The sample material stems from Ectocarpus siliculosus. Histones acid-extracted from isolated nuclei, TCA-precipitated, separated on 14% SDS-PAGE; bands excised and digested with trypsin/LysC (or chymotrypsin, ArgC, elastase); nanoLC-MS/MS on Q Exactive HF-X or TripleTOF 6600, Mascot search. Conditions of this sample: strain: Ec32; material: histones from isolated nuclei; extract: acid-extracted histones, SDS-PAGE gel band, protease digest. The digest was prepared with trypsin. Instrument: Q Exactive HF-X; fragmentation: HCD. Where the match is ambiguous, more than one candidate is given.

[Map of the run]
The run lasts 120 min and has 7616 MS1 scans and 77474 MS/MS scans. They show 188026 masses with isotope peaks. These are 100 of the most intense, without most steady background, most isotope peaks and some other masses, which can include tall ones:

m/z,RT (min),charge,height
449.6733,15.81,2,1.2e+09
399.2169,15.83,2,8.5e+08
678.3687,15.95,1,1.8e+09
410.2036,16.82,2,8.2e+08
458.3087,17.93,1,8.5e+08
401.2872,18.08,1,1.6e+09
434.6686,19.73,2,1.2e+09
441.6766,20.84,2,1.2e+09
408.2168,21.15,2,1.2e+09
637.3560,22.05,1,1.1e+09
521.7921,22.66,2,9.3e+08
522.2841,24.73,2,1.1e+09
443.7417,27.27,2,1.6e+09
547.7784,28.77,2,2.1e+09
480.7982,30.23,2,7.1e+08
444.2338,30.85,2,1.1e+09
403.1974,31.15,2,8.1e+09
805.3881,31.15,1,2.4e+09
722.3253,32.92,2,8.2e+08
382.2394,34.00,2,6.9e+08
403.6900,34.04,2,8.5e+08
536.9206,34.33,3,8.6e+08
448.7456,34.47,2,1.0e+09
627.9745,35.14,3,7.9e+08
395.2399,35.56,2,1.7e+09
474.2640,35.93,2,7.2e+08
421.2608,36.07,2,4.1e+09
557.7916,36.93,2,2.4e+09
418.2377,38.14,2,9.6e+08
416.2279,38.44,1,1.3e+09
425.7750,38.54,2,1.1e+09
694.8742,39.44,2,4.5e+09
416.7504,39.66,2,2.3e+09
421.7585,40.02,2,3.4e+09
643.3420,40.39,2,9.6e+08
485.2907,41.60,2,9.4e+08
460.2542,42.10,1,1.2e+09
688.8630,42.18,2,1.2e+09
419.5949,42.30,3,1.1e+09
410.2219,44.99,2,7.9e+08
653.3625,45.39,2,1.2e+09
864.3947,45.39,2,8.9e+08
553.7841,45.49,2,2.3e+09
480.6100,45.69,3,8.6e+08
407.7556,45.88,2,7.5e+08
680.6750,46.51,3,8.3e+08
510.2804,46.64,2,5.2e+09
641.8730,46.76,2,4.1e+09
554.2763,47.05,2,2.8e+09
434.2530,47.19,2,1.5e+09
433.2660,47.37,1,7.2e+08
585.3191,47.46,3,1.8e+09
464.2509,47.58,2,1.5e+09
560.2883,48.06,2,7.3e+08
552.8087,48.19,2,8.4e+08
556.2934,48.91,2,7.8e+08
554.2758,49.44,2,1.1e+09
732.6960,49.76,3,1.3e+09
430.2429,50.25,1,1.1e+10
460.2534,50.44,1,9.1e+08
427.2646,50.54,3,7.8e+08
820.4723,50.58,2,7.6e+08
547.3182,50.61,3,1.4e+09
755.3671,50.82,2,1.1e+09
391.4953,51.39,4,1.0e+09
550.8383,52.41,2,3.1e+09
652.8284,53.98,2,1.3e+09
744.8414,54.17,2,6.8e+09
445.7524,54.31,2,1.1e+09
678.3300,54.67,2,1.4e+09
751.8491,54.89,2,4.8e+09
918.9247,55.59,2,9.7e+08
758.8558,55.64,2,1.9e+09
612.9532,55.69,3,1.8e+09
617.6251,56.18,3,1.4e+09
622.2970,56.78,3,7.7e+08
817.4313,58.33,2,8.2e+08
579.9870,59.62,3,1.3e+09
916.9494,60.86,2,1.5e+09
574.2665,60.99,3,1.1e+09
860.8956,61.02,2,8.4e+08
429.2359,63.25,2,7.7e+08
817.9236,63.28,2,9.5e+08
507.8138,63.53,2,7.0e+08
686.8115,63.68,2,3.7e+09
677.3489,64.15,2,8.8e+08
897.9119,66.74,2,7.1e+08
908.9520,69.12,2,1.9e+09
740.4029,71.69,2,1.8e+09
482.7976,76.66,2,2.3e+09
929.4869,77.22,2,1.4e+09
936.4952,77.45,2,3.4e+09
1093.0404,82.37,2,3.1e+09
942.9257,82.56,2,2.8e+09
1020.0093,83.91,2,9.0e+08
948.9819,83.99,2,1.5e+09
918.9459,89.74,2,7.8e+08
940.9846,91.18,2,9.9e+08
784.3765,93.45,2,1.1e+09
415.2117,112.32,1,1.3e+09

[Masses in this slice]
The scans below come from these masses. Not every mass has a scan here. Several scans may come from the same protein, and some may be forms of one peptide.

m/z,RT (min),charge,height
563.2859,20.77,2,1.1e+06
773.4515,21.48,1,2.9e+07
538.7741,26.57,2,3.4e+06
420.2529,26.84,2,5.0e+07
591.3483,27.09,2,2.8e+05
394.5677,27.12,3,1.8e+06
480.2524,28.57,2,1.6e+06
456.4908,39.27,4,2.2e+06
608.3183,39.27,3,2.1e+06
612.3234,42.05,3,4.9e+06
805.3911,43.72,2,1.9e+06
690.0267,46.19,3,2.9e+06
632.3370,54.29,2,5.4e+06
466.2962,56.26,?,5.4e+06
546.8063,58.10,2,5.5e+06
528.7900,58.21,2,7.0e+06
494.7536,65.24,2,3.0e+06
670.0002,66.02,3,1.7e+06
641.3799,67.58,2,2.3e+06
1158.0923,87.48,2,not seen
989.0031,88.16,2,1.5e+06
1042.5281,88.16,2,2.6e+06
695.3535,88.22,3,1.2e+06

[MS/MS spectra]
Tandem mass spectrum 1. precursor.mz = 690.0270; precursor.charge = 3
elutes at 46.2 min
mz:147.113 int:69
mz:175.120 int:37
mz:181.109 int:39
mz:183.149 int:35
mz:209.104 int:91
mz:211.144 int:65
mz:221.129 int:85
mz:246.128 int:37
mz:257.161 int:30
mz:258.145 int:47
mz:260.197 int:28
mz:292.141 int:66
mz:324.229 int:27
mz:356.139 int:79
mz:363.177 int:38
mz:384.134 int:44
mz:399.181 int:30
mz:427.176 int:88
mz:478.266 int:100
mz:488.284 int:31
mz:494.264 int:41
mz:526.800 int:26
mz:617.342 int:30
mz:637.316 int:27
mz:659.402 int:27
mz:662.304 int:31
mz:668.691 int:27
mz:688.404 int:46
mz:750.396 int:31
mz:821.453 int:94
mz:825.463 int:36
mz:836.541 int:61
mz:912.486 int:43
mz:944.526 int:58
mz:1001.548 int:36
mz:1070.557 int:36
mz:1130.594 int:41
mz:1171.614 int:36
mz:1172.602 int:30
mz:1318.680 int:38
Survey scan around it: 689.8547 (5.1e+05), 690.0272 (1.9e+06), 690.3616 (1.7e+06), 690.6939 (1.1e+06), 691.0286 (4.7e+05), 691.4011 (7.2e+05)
Marked peaks:
m/z 147.113: y1 +K
m/z 488.284: y4 +NVQ
m/z 688.404: y6 +SI
m/z 825.463: y7 +H
m/z 912.486: y8 +S
m/z 1070.557: y10 +SA
m/z 1171.614: y11 +T
m/z 1318.680: y12 +F
m/z 821.453: y15²⁺ +PLI
m/z 356.139: b3 +AM(ox)H
m/z 427.176: b4 +A
m/z 637.316: b6 +PL
m/z 750.396: b7 +I
m/z 257.161: y2-H2O
m/z 258.145: y2-NH3
m/z 292.141: b3-CH4SO
m/z 363.177: b4-CH4SO
m/z 399.181: a4
m/z 668.691: parent-CH4SO³⁺
m/z 324.229: internal-PLI
Peptide call: AM(ox)HAPLIFTSASHSINVQK - almost certain, 99%
From: SPG1, Ras superfamily GTPase (SPG1, D7G5G8)

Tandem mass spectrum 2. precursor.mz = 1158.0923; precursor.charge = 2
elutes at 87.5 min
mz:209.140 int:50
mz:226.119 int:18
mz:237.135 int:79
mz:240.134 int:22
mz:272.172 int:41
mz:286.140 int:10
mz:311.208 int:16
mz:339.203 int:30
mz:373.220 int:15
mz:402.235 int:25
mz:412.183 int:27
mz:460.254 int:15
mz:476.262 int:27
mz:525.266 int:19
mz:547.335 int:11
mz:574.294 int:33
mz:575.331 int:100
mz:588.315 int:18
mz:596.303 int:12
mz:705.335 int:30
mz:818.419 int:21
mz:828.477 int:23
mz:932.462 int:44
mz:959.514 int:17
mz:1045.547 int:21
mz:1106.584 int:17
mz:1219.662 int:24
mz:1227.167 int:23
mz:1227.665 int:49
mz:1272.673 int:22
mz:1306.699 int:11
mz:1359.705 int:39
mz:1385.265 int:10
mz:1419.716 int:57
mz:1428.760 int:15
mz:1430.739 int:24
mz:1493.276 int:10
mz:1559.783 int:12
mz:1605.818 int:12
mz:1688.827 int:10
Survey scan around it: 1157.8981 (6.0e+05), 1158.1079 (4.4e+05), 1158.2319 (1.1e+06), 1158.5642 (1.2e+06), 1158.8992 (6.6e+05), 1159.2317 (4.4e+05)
Marked peaks:
m/z 402.235: y4
m/z 588.315: y5 +W
m/z 1419.716: y12
m/z 1605.818: y14 +SV
m/z 596.303: b6
Peptide call: IAPQGEISVPLEYTVEWPTGK isolated at M+1 - about even, 50%; alternatively IAPQ(deam)GEISVPLEYTVEWPTGK - less likely, 30%
The 1 Da shift has two readings: isotope or deamidation.
From: DUF4139 domain-containing protein (Esi_0069_0067, D8LRN5)

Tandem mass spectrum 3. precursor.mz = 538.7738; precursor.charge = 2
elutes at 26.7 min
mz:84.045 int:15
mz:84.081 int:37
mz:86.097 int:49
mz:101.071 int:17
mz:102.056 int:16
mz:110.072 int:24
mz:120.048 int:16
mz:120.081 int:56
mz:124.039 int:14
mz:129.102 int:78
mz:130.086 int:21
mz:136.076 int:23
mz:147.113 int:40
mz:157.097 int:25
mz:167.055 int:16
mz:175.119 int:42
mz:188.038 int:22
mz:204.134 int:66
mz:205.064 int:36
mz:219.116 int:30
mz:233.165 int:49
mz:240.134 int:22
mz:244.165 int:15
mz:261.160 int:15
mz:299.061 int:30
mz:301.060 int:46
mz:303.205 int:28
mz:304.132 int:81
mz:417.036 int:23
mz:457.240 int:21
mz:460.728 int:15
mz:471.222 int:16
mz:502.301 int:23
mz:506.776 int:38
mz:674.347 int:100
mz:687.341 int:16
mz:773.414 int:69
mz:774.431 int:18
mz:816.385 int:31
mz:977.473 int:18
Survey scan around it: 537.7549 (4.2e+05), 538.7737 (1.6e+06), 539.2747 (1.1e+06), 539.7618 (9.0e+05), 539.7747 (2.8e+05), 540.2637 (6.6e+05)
Marked peaks:
m/z 147.113: y1 +K
m/z 204.134: y2 +G
m/z 303.205: y3 +V
m/z 502.301: y5 +AQ
m/z 674.347: y7 +GD
m/z 773.414: y8 +V
m/z 460.728: y9²⁺ +M(ox)
m/z 977.473: y10 +G
m/z 157.097: b2 +VG
m/z 304.132: b3 +M(ox)
m/z 130.086: y1-NH3
m/z 240.134: b3-CH4SO
m/z 129.102: a2
m/z 506.776: parent-CH4SO²⁺
m/z 205.064: internal-GM(ox)
m/z 84.045: immonium Q-NH3
m/z 84.081: immonium K-NH3
m/z 101.071: immonium Q
Peptide call: VGM(ox)VGDAQVGK - almost certain, 99%
From: SPG1, Ras superfamily GTPase (SPG1, D7G5G8)

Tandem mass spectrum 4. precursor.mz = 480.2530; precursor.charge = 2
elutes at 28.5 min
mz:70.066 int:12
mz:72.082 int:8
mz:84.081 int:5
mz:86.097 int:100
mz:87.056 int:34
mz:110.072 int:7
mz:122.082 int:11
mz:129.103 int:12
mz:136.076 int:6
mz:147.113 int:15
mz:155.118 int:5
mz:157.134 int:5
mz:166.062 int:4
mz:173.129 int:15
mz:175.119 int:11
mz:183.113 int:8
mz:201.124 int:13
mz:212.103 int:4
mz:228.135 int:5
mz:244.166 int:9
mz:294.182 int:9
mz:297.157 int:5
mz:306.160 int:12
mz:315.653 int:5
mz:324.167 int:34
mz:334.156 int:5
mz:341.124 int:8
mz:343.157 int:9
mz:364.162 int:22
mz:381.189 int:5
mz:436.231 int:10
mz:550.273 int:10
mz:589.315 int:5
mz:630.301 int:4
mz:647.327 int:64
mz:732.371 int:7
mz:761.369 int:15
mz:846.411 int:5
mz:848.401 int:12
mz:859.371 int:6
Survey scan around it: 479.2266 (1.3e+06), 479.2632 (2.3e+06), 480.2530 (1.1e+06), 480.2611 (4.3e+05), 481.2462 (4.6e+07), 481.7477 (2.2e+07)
Marked peaks:
m/z 147.113: y1 +K
m/z 244.166: y2 +P
m/z 732.371: y6
m/z 846.411: y7 +N
m/z 228.135: b2 +IN
m/z 129.103: y1-H2O
m/z 297.157: b3-H2O
m/z 70.066: immonium P
m/z 84.081: immonium K-NH3
m/z 86.097: immonium L/I
m/z 87.056: immonium N
Peptide call: INSC(pam)NLPK - more likely than not, 65%
From: Large ribosomal subunit protein uL23c (rpl23, D1J750), if the peptide is right

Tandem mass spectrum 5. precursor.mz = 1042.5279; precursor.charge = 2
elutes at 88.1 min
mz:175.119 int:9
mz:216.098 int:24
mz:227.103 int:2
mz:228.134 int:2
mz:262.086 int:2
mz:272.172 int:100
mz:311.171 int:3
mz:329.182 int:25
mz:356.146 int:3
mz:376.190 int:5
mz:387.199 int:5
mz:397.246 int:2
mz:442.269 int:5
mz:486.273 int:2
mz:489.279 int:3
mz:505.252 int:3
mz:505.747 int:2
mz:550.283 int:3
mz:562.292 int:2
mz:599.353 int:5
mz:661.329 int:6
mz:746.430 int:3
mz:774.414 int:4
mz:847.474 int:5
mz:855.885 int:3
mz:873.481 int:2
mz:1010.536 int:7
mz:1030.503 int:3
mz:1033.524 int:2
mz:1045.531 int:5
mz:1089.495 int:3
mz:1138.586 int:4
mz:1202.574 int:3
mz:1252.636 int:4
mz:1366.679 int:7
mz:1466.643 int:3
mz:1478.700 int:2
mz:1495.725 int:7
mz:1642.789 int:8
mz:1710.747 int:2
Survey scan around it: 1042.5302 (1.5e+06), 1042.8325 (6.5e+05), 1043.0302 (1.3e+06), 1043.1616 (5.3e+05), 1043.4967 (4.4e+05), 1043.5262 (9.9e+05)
Marked peaks:
m/z 175.119: y1 +R
m/z 272.172: y2 +P
m/z 387.199: y3 +D
m/z 486.273: y4 +V
m/z 599.353: y5 +L
m/z 746.430: y6 +F
m/z 847.474: y7 +T
m/z 1010.536: y8 +Y
m/z 1138.586: y9 +Q
m/z 1252.636: y10 +N
m/z 1366.679: y11 +N
m/z 1495.725: y12 +E
m/z 1642.789: y13 +F
m/z 216.098: b2 +TN
m/z 329.182: b3 +L
m/z 442.269: b4 +L
m/z 1478.700: y12-NH3
m/z 311.171: b3-H2O
m/z 1033.524: parent-H2O²⁺
m/z 228.134: internal-NL
Peptide call: TNLLFENNQYTFLVDPR - almost certain, 99%
From: Large ribosomal subunit protein uL23c (rpl23, D1J750)

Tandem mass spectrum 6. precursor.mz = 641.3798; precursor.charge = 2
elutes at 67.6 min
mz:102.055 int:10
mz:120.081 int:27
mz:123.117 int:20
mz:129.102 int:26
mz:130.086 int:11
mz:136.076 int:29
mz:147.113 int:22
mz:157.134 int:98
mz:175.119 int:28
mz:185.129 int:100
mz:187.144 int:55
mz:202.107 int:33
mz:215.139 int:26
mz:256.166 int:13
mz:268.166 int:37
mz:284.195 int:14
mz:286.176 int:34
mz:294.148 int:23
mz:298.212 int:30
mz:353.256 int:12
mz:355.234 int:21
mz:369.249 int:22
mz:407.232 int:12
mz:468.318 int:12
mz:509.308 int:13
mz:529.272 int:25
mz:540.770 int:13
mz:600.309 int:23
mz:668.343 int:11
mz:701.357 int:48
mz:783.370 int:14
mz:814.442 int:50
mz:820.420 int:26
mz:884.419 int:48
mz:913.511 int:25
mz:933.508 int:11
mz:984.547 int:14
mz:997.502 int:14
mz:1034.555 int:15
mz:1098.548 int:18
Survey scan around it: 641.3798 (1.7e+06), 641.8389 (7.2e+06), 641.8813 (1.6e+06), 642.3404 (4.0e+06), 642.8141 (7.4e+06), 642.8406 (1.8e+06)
Marked peaks:
m/z 175.119: y1 +R
m/z 529.272: y5
m/z 600.309: y6 +A
m/z 701.357: y7 +T
m/z 814.442: y8 +L
m/z 913.511: y9 +V
m/z 984.547: y10 +A
m/z 185.129: b2 +LA
m/z 298.212: b3 +L
m/z 369.249: b4 +A
m/z 468.318: b5 +V
m/z 157.134: a2
m/z 187.144: internal-LT-CO
m/z 215.139: internal-LT
m/z 256.166: internal-ALA
m/z 284.195: internal-LAV
m/z 355.234: internal-ALAV
Peptide call: LALAVLTAPAADR - almost certain, 99%
From: Uncharacterized protein (Esi_0227_0012, D7FS32)
Looks chimeric with: ALTLTDNFLM(ox)K [z=2] - y1 147.113, b3 286.176, y2 294.148, y3 407.232, y5 668.343, y6 783.370, y7 884.419, y8 997.502, y9 1098.548

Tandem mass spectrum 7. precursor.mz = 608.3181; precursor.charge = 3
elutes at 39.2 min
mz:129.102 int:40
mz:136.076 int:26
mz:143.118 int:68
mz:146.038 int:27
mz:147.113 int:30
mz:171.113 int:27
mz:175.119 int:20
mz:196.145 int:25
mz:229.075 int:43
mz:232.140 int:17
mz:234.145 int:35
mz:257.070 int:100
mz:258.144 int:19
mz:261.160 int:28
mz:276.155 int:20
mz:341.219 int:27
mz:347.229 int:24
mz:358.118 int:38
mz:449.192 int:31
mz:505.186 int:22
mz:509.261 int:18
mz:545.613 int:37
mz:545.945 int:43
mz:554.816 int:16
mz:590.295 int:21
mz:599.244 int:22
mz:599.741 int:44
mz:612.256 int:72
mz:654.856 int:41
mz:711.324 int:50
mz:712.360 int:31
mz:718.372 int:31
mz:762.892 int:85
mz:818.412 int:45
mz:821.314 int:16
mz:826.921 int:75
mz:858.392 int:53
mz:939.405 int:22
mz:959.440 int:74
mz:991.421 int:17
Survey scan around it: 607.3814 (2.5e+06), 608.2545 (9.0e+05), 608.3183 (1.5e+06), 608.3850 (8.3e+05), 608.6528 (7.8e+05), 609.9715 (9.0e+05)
Marked peaks:
m/z 175.119: y1 +R
m/z 232.140: y2 +G
m/z 554.816: y9²⁺
m/z 654.856: y11²⁺ +AE
m/z 762.892: y13²⁺ +TD
m/z 826.921: y14²⁺ +Q
m/z 171.113: b2 +AV
m/z 818.412: y14-NH3²⁺
m/z 143.118: a2
Peptide call: AVQTDAEVHRLELEGR - highly likely, 90%
From: DUF4139 domain-containing protein (Esi_0069_0067, D8LRN5)

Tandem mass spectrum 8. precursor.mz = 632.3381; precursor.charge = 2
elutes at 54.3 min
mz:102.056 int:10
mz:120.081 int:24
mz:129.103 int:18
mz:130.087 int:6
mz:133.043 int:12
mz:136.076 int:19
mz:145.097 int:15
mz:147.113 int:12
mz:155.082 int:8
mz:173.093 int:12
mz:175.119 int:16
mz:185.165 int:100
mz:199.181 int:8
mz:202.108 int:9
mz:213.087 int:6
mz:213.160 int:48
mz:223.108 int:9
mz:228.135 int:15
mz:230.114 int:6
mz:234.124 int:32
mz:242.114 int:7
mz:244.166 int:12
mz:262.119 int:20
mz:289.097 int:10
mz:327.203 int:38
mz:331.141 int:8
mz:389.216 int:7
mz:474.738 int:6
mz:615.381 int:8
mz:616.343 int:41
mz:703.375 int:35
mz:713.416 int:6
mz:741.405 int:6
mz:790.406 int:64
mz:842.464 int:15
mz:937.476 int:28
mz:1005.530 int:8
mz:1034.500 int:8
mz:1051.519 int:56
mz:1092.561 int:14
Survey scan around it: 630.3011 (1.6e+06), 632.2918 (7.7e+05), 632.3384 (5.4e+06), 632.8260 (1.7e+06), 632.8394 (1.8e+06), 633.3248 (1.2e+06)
Marked peaks:
m/z 175.119: y1 +R
m/z 616.343: y6
m/z 703.375: y7 +S
m/z 790.406: y8 +S
m/z 937.476: y9 +F
m/z 1051.519: y10 +N
m/z 213.160: b2 +VI
m/z 327.203: b3 +N
m/z 1034.500: y10-NH3
m/z 185.165: a2
m/z 228.135: internal-IN
m/z 234.124: internal-NF-CO
m/z 262.119: internal-NF
m/z 120.081: immonium F
Peptide call: VINFSSPSSLGR - almost certain, 99%
From: DUF4139 domain-containing protein (Esi_0069_0067, D8LRN5)

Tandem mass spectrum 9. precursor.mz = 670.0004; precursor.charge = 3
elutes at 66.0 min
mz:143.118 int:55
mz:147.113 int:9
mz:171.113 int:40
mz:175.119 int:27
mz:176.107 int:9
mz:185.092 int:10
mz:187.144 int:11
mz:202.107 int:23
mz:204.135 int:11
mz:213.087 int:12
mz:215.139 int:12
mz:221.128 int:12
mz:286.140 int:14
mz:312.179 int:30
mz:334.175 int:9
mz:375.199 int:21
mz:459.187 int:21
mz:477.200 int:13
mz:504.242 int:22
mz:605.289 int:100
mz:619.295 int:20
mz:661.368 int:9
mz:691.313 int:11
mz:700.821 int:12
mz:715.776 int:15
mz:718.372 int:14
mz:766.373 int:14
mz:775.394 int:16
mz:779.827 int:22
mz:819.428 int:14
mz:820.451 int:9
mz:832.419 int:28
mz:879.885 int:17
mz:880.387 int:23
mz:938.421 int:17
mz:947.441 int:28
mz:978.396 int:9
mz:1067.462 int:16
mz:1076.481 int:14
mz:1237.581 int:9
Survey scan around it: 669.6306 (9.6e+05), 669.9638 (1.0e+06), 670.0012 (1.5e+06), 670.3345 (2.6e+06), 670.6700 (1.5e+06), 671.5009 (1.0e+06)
Marked peaks: -
Peptide call: unknown

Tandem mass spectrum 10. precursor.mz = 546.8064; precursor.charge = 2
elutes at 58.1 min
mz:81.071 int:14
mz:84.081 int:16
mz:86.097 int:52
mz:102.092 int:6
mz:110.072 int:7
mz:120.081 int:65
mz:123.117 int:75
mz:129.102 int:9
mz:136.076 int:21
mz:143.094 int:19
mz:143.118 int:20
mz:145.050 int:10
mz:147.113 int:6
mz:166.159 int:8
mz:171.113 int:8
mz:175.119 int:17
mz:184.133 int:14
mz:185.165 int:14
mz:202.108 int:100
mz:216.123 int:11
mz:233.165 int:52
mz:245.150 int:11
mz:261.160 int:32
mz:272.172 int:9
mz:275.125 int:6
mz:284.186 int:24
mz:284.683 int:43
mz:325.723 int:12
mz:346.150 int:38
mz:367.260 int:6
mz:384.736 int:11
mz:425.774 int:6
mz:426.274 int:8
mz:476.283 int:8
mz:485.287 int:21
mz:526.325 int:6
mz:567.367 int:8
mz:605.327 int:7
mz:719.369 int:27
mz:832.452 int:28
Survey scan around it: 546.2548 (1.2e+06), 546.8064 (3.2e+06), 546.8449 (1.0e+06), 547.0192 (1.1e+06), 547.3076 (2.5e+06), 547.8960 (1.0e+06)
Marked peaks:
m/z 175.119: y1 +R
m/z 476.283: y4 +TSL
m/z 605.327: y5 +E
m/z 719.369: y6 +N
m/z 832.452: y7 +I
m/z 261.160: b2 +FL
m/z 233.165: a2
m/z 86.097: immonium L/I
m/z 120.081: immonium F
Peptide call: FLINETSLR - almost certain, 99%
From: DUF4139 domain-containing protein (Esi_0069_0067, D8LRN5)

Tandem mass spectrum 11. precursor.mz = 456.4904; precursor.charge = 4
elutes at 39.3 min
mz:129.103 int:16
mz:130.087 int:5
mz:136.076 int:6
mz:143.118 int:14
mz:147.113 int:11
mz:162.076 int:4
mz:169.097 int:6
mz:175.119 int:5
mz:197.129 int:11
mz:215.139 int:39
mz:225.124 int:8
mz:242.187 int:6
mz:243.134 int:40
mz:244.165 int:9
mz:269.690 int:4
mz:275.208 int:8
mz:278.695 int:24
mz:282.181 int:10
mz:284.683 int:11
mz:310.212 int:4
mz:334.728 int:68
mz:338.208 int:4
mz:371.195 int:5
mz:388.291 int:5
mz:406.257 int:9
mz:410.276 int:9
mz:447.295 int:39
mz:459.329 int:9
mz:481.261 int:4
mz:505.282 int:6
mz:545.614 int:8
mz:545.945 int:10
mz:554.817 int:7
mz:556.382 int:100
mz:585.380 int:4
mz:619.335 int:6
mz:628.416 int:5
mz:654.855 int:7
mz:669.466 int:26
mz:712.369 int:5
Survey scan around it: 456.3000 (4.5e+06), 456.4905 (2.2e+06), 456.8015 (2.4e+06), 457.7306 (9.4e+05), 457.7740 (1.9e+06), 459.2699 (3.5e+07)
Same neutral mass as scan 7, at another charge and at about the same time. Recurring here: scan 7's y1, y9²⁺ and y11²⁺.
Marked peaks:
m/z 175.119: y1 +R
m/z 505.282: y8²⁺
m/z 554.817: y9²⁺ +V
m/z 619.335: y10²⁺ +E
m/z 654.855: y11²⁺ +A
m/z 712.369: y12²⁺ +D
m/z 143.118: a2
Peptide call: AVQTDAEVHRLELEGR - highly likely, 90%
From: DUF4139 domain-containing protein (Esi_0069_0067, D8LRN5)

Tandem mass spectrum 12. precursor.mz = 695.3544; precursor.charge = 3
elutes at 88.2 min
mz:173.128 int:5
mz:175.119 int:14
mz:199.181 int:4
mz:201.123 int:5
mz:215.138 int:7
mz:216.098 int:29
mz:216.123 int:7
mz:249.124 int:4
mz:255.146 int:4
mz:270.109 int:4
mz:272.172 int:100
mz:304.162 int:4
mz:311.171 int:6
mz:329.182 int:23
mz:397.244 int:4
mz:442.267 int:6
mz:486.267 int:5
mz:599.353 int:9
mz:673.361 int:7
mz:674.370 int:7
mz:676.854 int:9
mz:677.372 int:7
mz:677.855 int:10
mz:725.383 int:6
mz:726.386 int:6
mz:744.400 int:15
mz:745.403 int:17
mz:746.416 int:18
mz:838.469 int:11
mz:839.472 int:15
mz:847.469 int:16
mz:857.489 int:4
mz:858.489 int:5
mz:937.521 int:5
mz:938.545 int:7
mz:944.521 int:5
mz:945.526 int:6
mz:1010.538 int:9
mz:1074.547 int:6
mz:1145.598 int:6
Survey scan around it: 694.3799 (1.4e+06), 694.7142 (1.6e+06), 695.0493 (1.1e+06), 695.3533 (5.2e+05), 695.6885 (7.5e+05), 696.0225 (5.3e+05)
The same neutral mass as scan 5, in a different charge state and at about the same time. Shared peaks include that scan's b4, y1, y2, y4, y5, y6, y7 and y8.
Marked peaks:
m/z 175.119: y1 +R
m/z 272.172: y2 +P
m/z 486.267: y4 +VD
m/z 599.353: y5 +L
m/z 746.416: y6 +F
m/z 847.469: y7 +T
m/z 1010.538: y8 +Y
m/z 216.098: b2 +TN
m/z 329.182: b3 +L
m/z 442.267: b4 +L
m/z 255.146: y2-NH3
m/z 311.171: b3-H2O
m/z 249.124: internal-TF
Peptide call: TNLLFENNQYTFLVDPR - almost certain, 99%
From: Large ribosomal subunit protein uL23c (rpl23, D1J750)

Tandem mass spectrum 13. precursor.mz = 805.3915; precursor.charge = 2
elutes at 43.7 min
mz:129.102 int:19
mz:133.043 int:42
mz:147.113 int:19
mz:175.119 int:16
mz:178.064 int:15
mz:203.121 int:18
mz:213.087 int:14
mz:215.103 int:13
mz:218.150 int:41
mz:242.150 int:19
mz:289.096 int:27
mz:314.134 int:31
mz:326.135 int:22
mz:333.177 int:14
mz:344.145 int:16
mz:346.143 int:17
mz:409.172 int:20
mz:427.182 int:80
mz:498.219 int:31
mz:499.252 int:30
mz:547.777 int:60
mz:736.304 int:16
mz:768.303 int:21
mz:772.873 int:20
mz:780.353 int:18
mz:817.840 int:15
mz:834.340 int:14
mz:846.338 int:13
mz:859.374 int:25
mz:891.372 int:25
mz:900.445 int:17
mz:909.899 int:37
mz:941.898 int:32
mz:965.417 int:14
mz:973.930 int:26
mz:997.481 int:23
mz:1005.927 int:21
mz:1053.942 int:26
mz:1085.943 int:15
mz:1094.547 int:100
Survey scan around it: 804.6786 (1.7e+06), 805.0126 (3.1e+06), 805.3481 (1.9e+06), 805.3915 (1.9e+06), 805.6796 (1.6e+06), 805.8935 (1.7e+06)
Marked peaks:
m/z 147.113: y1 +K
m/z 900.445: y10
m/z 499.252: y11²⁺ +P
m/z 1094.547: y12 +P
m/z 547.777: y12²⁺
m/z 215.103: b2 +(ac)-AT
m/z 344.145: b3 +E
m/z 129.102: y1-H2O
m/z 326.135: b3-H2O
m/z 427.182: b4-H2O
m/z 498.219: b5-H2O
Peptide call: (ac)-ATETAPPPSASGADAPK - highly likely, 90%
From: DUF4139 domain-containing protein (Esi_0069_0067, D8LRN5)

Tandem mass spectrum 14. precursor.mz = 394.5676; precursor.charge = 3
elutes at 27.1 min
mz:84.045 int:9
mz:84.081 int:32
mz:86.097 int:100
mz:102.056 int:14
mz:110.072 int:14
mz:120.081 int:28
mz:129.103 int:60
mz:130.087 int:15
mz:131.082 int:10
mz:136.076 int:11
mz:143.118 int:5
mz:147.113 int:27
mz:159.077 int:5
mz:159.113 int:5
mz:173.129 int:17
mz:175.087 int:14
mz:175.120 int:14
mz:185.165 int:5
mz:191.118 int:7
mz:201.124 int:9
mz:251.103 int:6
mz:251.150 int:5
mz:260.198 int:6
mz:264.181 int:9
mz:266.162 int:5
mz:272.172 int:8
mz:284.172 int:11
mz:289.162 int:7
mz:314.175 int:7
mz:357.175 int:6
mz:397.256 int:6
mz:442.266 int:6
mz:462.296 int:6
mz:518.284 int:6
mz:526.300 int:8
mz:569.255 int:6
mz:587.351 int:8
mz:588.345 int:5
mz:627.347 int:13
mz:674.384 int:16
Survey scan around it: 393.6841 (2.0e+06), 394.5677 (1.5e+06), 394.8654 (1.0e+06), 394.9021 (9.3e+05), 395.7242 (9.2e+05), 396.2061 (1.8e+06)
Marked peaks:
m/z 147.113: y1 +K
m/z 284.172: y2 +H
m/z 397.256: y3 +L
m/z 526.300: y4 +E
m/z 627.347: y5 +T
m/z 314.175: y5²⁺
m/z 442.266: b4
m/z 129.103: y1-H2O
m/z 130.087: y1-NH3
m/z 266.162: y2-H2O
m/z 84.045: immonium E-H2O
m/z 84.081: immonium K-NH3
m/z 86.097: immonium L/I
m/z 102.056: immonium E
m/z 110.072: immonium H
Peptide call: LKEAITELHK - almost certain, 99%
From: DUF4139 domain-containing protein (Esi_0069_0067, D8LRN5)

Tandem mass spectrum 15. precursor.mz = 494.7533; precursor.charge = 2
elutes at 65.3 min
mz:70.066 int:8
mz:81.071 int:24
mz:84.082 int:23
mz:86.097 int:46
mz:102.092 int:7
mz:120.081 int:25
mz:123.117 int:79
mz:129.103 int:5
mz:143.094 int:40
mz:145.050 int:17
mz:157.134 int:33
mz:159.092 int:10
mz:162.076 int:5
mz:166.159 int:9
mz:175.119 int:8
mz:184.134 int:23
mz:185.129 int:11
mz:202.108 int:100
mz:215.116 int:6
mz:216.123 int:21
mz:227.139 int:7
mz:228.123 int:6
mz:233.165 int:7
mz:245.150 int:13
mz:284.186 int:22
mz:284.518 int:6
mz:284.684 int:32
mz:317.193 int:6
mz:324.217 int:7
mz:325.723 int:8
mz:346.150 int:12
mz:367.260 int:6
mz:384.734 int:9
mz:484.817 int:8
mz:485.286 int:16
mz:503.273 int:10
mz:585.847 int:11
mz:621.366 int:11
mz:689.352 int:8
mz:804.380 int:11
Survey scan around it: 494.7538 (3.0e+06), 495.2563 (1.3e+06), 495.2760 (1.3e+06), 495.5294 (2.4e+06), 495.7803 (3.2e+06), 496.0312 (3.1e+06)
Marked peaks:
m/z 175.119: y1 +R
m/z 317.193: y3 +AA
m/z 503.273: y4 +W
m/z 689.352: y5 +W
m/z 804.380: y6 +D
m/z 185.129: b2 +AL
m/z 157.134: a2
m/z 86.097: immonium L/I
m/z 159.092: immonium W
Peptide call: ALDWWAAR - almost certain, 99%
From: DUF4139 domain-containing protein (Esi_0069_0067, D8LRN5)

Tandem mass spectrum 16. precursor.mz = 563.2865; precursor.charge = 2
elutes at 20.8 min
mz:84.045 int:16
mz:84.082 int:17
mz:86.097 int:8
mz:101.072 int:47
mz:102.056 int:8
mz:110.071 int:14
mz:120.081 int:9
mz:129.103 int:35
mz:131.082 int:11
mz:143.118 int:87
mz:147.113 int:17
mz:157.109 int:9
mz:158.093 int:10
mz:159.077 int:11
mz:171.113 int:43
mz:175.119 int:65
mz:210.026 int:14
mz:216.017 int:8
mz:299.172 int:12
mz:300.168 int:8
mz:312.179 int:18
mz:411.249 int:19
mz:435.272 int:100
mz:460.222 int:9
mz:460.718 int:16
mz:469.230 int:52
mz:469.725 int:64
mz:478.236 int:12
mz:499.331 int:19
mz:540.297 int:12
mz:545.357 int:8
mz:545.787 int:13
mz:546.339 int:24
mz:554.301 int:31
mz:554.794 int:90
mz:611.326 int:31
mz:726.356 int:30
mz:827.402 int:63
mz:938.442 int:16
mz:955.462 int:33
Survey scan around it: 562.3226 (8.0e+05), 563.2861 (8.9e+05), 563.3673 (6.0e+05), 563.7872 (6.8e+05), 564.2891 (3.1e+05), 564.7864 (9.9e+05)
Against scan 7, this peptide measures about 697.37 Da lighter. Recurring here: that scan's b2 and y1. Shifted by that mass, divided by the ion's charge: that scan's y14²⁺ to 478.236 (y8²⁺ here).
Marked peaks:
m/z 175.119: y1 +R
m/z 312.179: y2 +H
m/z 411.249: y3 +V
m/z 611.326: y5 +AE
m/z 726.356: y6 +D
m/z 827.402: y7 +T
m/z 955.462: y8 +Q
m/z 478.236: y8²⁺
m/z 171.113: b2 +AV
m/z 299.172: b3 +Q
m/z 157.109: y1-H2O
m/z 158.093: y1-NH3
m/z 938.442: y8-NH3
m/z 469.230: y8-H2O²⁺
m/z 469.725: y8-NH3²⁺
m/z 143.118: a2
m/z 84.045: immonium E-H2O
m/z 101.072: immonium Q
m/z 102.056: immonium E
m/z 110.071: immonium H
Peptide call: AVQTDAEVHR - almost certain, 99%
From: DUF4139 domain-containing protein (Esi_0069_0067, D8LRN5)

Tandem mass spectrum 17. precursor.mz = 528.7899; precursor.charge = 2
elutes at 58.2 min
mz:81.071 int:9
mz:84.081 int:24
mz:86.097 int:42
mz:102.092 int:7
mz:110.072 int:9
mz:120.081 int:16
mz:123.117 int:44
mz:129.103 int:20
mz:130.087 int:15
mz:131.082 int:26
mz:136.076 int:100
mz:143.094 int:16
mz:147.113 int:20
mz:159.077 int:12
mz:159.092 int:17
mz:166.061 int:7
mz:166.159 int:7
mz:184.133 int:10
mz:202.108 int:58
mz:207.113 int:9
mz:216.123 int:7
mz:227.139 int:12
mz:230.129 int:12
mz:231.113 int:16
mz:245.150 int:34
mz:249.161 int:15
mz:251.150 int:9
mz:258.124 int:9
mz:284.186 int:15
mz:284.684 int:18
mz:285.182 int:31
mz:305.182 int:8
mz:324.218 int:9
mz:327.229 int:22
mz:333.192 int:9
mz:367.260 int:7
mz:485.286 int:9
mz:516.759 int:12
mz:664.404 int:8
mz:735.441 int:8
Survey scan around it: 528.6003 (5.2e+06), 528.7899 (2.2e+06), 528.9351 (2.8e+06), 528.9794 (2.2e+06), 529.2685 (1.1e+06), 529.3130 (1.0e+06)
Marked peaks:
m/z 147.113: y1 +K
m/z 305.182: y3 +GT
m/z 664.404: y6 +FLV
m/z 735.441: y7 +A
m/z 159.077: b2 +SA
m/z 129.103: y1-H2O
m/z 130.087: y1-NH3
m/z 131.082: a2
m/z 84.081: immonium K-NH3
m/z 86.097: immonium L/I
m/z 120.081: immonium F
m/z 136.076: immonium Y
Peptide call: SAYAFLVGTK - almost certain, 99%
From: SPG1, Ras superfamily GTPase (SPG1, D7G5G8)

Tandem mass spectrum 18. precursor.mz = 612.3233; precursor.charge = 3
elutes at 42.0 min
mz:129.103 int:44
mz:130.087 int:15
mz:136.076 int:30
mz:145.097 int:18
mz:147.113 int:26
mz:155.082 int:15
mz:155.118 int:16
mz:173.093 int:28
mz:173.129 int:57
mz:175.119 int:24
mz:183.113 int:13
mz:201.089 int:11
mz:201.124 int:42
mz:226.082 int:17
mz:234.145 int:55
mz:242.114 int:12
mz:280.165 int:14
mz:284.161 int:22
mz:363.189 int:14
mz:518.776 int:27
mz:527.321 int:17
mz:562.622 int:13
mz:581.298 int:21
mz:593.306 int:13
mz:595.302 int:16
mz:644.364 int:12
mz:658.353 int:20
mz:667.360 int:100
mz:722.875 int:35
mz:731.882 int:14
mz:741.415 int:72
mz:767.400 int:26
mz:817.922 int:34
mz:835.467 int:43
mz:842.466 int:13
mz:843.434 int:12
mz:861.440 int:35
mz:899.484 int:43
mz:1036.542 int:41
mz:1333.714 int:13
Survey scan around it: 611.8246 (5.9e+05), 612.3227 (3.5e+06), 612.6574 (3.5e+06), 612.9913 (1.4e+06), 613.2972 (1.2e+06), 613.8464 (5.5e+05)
Marked peaks:
m/z 147.113: y1 +K
m/z 234.145: y2 +S
m/z 363.189: y3 +E
m/z 644.364: y6 +PAL
m/z 741.415: y7 +P
m/z 842.466: y8 +T
m/z 899.484: y9 +G
m/z 1036.542: y10 +H
m/z 518.776: y10²⁺
m/z 1333.714: y13 +PTV
m/z 667.360: y13²⁺
m/z 731.882: y14²⁺ +E
m/z 767.400: y15²⁺ +A
m/z 817.922: y16²⁺ +T
m/z 861.440: y17²⁺ +S
m/z 201.124: b2 +LS
m/z 129.103: y1-H2O
m/z 130.087: y1-NH3
m/z 173.093: y3-H2O²⁺
m/z 658.353: y13-H2O²⁺
m/z 722.875: y14-H2O²⁺
m/z 183.113: b2-H2O
m/z 284.161: b3-H2O
m/z 581.298: b6-H2O
m/z 173.129: a2
m/z 201.089: internal-AE
m/z 593.306: internal-PTVHGT
Peptide call: LSTAEPTVHGTPPALESK - almost certain, 99%
From: DUF4139 domain-containing protein (Esi_0069_0067, D8LRN5)

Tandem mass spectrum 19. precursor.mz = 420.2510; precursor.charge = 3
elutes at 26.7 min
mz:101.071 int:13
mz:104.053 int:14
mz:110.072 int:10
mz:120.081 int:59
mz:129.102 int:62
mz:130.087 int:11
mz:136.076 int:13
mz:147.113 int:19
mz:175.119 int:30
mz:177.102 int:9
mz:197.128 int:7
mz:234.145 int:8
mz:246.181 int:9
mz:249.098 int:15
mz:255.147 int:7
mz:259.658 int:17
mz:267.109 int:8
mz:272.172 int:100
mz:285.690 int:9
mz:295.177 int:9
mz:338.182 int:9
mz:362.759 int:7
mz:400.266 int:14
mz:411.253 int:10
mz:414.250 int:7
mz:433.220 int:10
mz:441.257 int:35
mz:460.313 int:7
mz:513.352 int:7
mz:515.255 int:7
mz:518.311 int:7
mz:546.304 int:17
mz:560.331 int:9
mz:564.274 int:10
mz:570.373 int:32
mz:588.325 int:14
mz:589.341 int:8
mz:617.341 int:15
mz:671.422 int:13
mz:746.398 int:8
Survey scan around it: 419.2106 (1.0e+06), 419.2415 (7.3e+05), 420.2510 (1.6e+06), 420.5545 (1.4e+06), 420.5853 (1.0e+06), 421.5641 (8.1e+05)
Marked peaks:
m/z 175.119: y1 +R
m/z 272.172: y2 +P
m/z 400.266: y3 +K
m/z 513.352: y4 +I
m/z 570.373: y5 +G
m/z 285.690: y5²⁺
m/z 671.422: y6 +T
m/z 441.257: b4
m/z 588.325: b5 +F
m/z 746.398: b7 +TG
m/z 255.147: y2-NH3
m/z 120.081: b2-NH3²⁺
m/z 560.331: a5
m/z 414.250: parent-H2O³⁺
m/z 101.071: immonium Q
Peptide call: RVGQFTGIKPR - almost certain, 99%
From: Large ribosomal subunit protein uL23c (rpl23, D1J750)
Looks chimeric with: FREIAQQDPR [z=3] - b3 433.220, y4 515.255, b4 546.304, b5 617.341

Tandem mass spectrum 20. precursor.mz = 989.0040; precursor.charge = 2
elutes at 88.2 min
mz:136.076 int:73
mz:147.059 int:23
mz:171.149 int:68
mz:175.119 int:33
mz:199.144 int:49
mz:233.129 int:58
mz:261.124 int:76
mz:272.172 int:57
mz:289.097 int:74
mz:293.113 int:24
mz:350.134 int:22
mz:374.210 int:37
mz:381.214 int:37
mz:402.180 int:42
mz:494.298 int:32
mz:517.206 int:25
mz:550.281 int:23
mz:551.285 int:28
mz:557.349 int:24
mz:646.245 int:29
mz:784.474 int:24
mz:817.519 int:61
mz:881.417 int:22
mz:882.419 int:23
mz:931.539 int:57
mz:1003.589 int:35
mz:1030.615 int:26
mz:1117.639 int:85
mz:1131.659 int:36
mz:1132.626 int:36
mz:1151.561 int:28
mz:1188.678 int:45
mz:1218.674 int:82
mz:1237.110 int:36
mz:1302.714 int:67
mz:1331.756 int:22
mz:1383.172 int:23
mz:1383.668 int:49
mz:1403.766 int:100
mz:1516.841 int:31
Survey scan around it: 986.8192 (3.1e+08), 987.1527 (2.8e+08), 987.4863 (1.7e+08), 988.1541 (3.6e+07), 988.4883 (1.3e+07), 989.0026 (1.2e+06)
Marked peaks:
m/z 381.214: y3 +FSK
m/z 494.298: y4 +L
m/z 817.519: y7 +PLL
m/z 1003.589: y9 +GE
m/z 1218.674: y12 +SGA
m/z 1331.756: y13 +I
m/z 289.097: b2 +C(pam)N
m/z 402.180: b3 +L
m/z 517.206: b4 +D
m/z 646.245: b5 +E
m/z 147.059: a1
Peptide call: C(pam)NLDEISGAGEPLLLFSK - more likely than not, 75%
From: SPG1, Ras superfamily GTPase (SPG1, D7G5G8), if the peptide is right

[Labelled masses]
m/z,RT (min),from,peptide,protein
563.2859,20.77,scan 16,AVQTDAEVHR,DUF4139 domain-containing protein (D8LRN5)
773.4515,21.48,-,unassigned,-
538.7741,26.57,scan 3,VGM(ox)VGDAQVGK,SPG1
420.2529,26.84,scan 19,RVGQFTGIKPR,rpl23
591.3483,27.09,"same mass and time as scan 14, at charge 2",LKEAITELHK,DUF4139 domain-containing protein (D8LRN5)
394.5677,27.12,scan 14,LKEAITELHK,DUF4139 domain-containing protein (D8LRN5)
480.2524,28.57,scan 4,INSC(pam)NLPK (uncertain),"rpl23, if the peptide is right"
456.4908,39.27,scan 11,AVQTDAEVHRLELEGR,DUF4139 domain-containing protein (D8LRN5)
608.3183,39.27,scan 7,AVQTDAEVHRLELEGR,DUF4139 domain-containing protein (D8LRN5)
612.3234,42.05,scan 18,LSTAEPTVHGTPPALESK,DUF4139 domain-containing protein (D8LRN5)
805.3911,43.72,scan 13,(ac)-ATETAPPPSASGADAPK,DUF4139 domain-containing protein (D8LRN5)
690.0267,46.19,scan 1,AM(ox)HAPLIFTSASHSINVQK,SPG1
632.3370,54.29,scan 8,VINFSSPSSLGR,DUF4139 domain-containing protein (D8LRN5)
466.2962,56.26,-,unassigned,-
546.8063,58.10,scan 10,FLINETSLR,DUF4139 domain-containing protein (D8LRN5)
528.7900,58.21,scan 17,SAYAFLVGTK,SPG1
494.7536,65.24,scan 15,ALDWWAAR,DUF4139 domain-containing protein (D8LRN5)
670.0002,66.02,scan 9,unassigned,-
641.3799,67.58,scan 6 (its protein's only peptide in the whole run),LALAVLTAPAADR,Uncharacterized protein (D7FS32) (rests on one peptide)
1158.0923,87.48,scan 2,IAPQGEISVPLEYTVEWPTGK isolated at M+1 (uncertain),DUF4139 domain-containing protein (D8LRN5)
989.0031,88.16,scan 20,C(pam)NLDEISGAGEPLLLFSK (uncertain),"SPG1, if the peptide is right"
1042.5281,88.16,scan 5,TNLLFENNQYTFLVDPR,rpl23
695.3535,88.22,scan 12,TNLLFENNQYTFLVDPR,rpl23

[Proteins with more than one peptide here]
- Scans 1, 3 and 17: 3 peptides of SPG1, Ras superfamily GTPase (SPG1, D7G5G8). These scans cover residues 18-28, 119-128 and 153-171 of its 237 residues. Scan 20 may belong here too.
- Scans 2, 7, 8, 10, 11, 13, 14, 15, 16 and 18: 9 peptides of DUF4139 domain-containing protein (Esi_0069_0067, D8LRN5). These scans cover residues 2-18, 45-56, 68-76, 185-208, 210-219, 307-324 and 646-666 of its 672 residues.
- Scans 5, 12 and 19: 2 peptides of Large ribosomal subunit protein uL23c (rpl23, D1J750). These scans cover residues 22-38 and 70-80 of its 100 residues. Scan 4 may belong here too.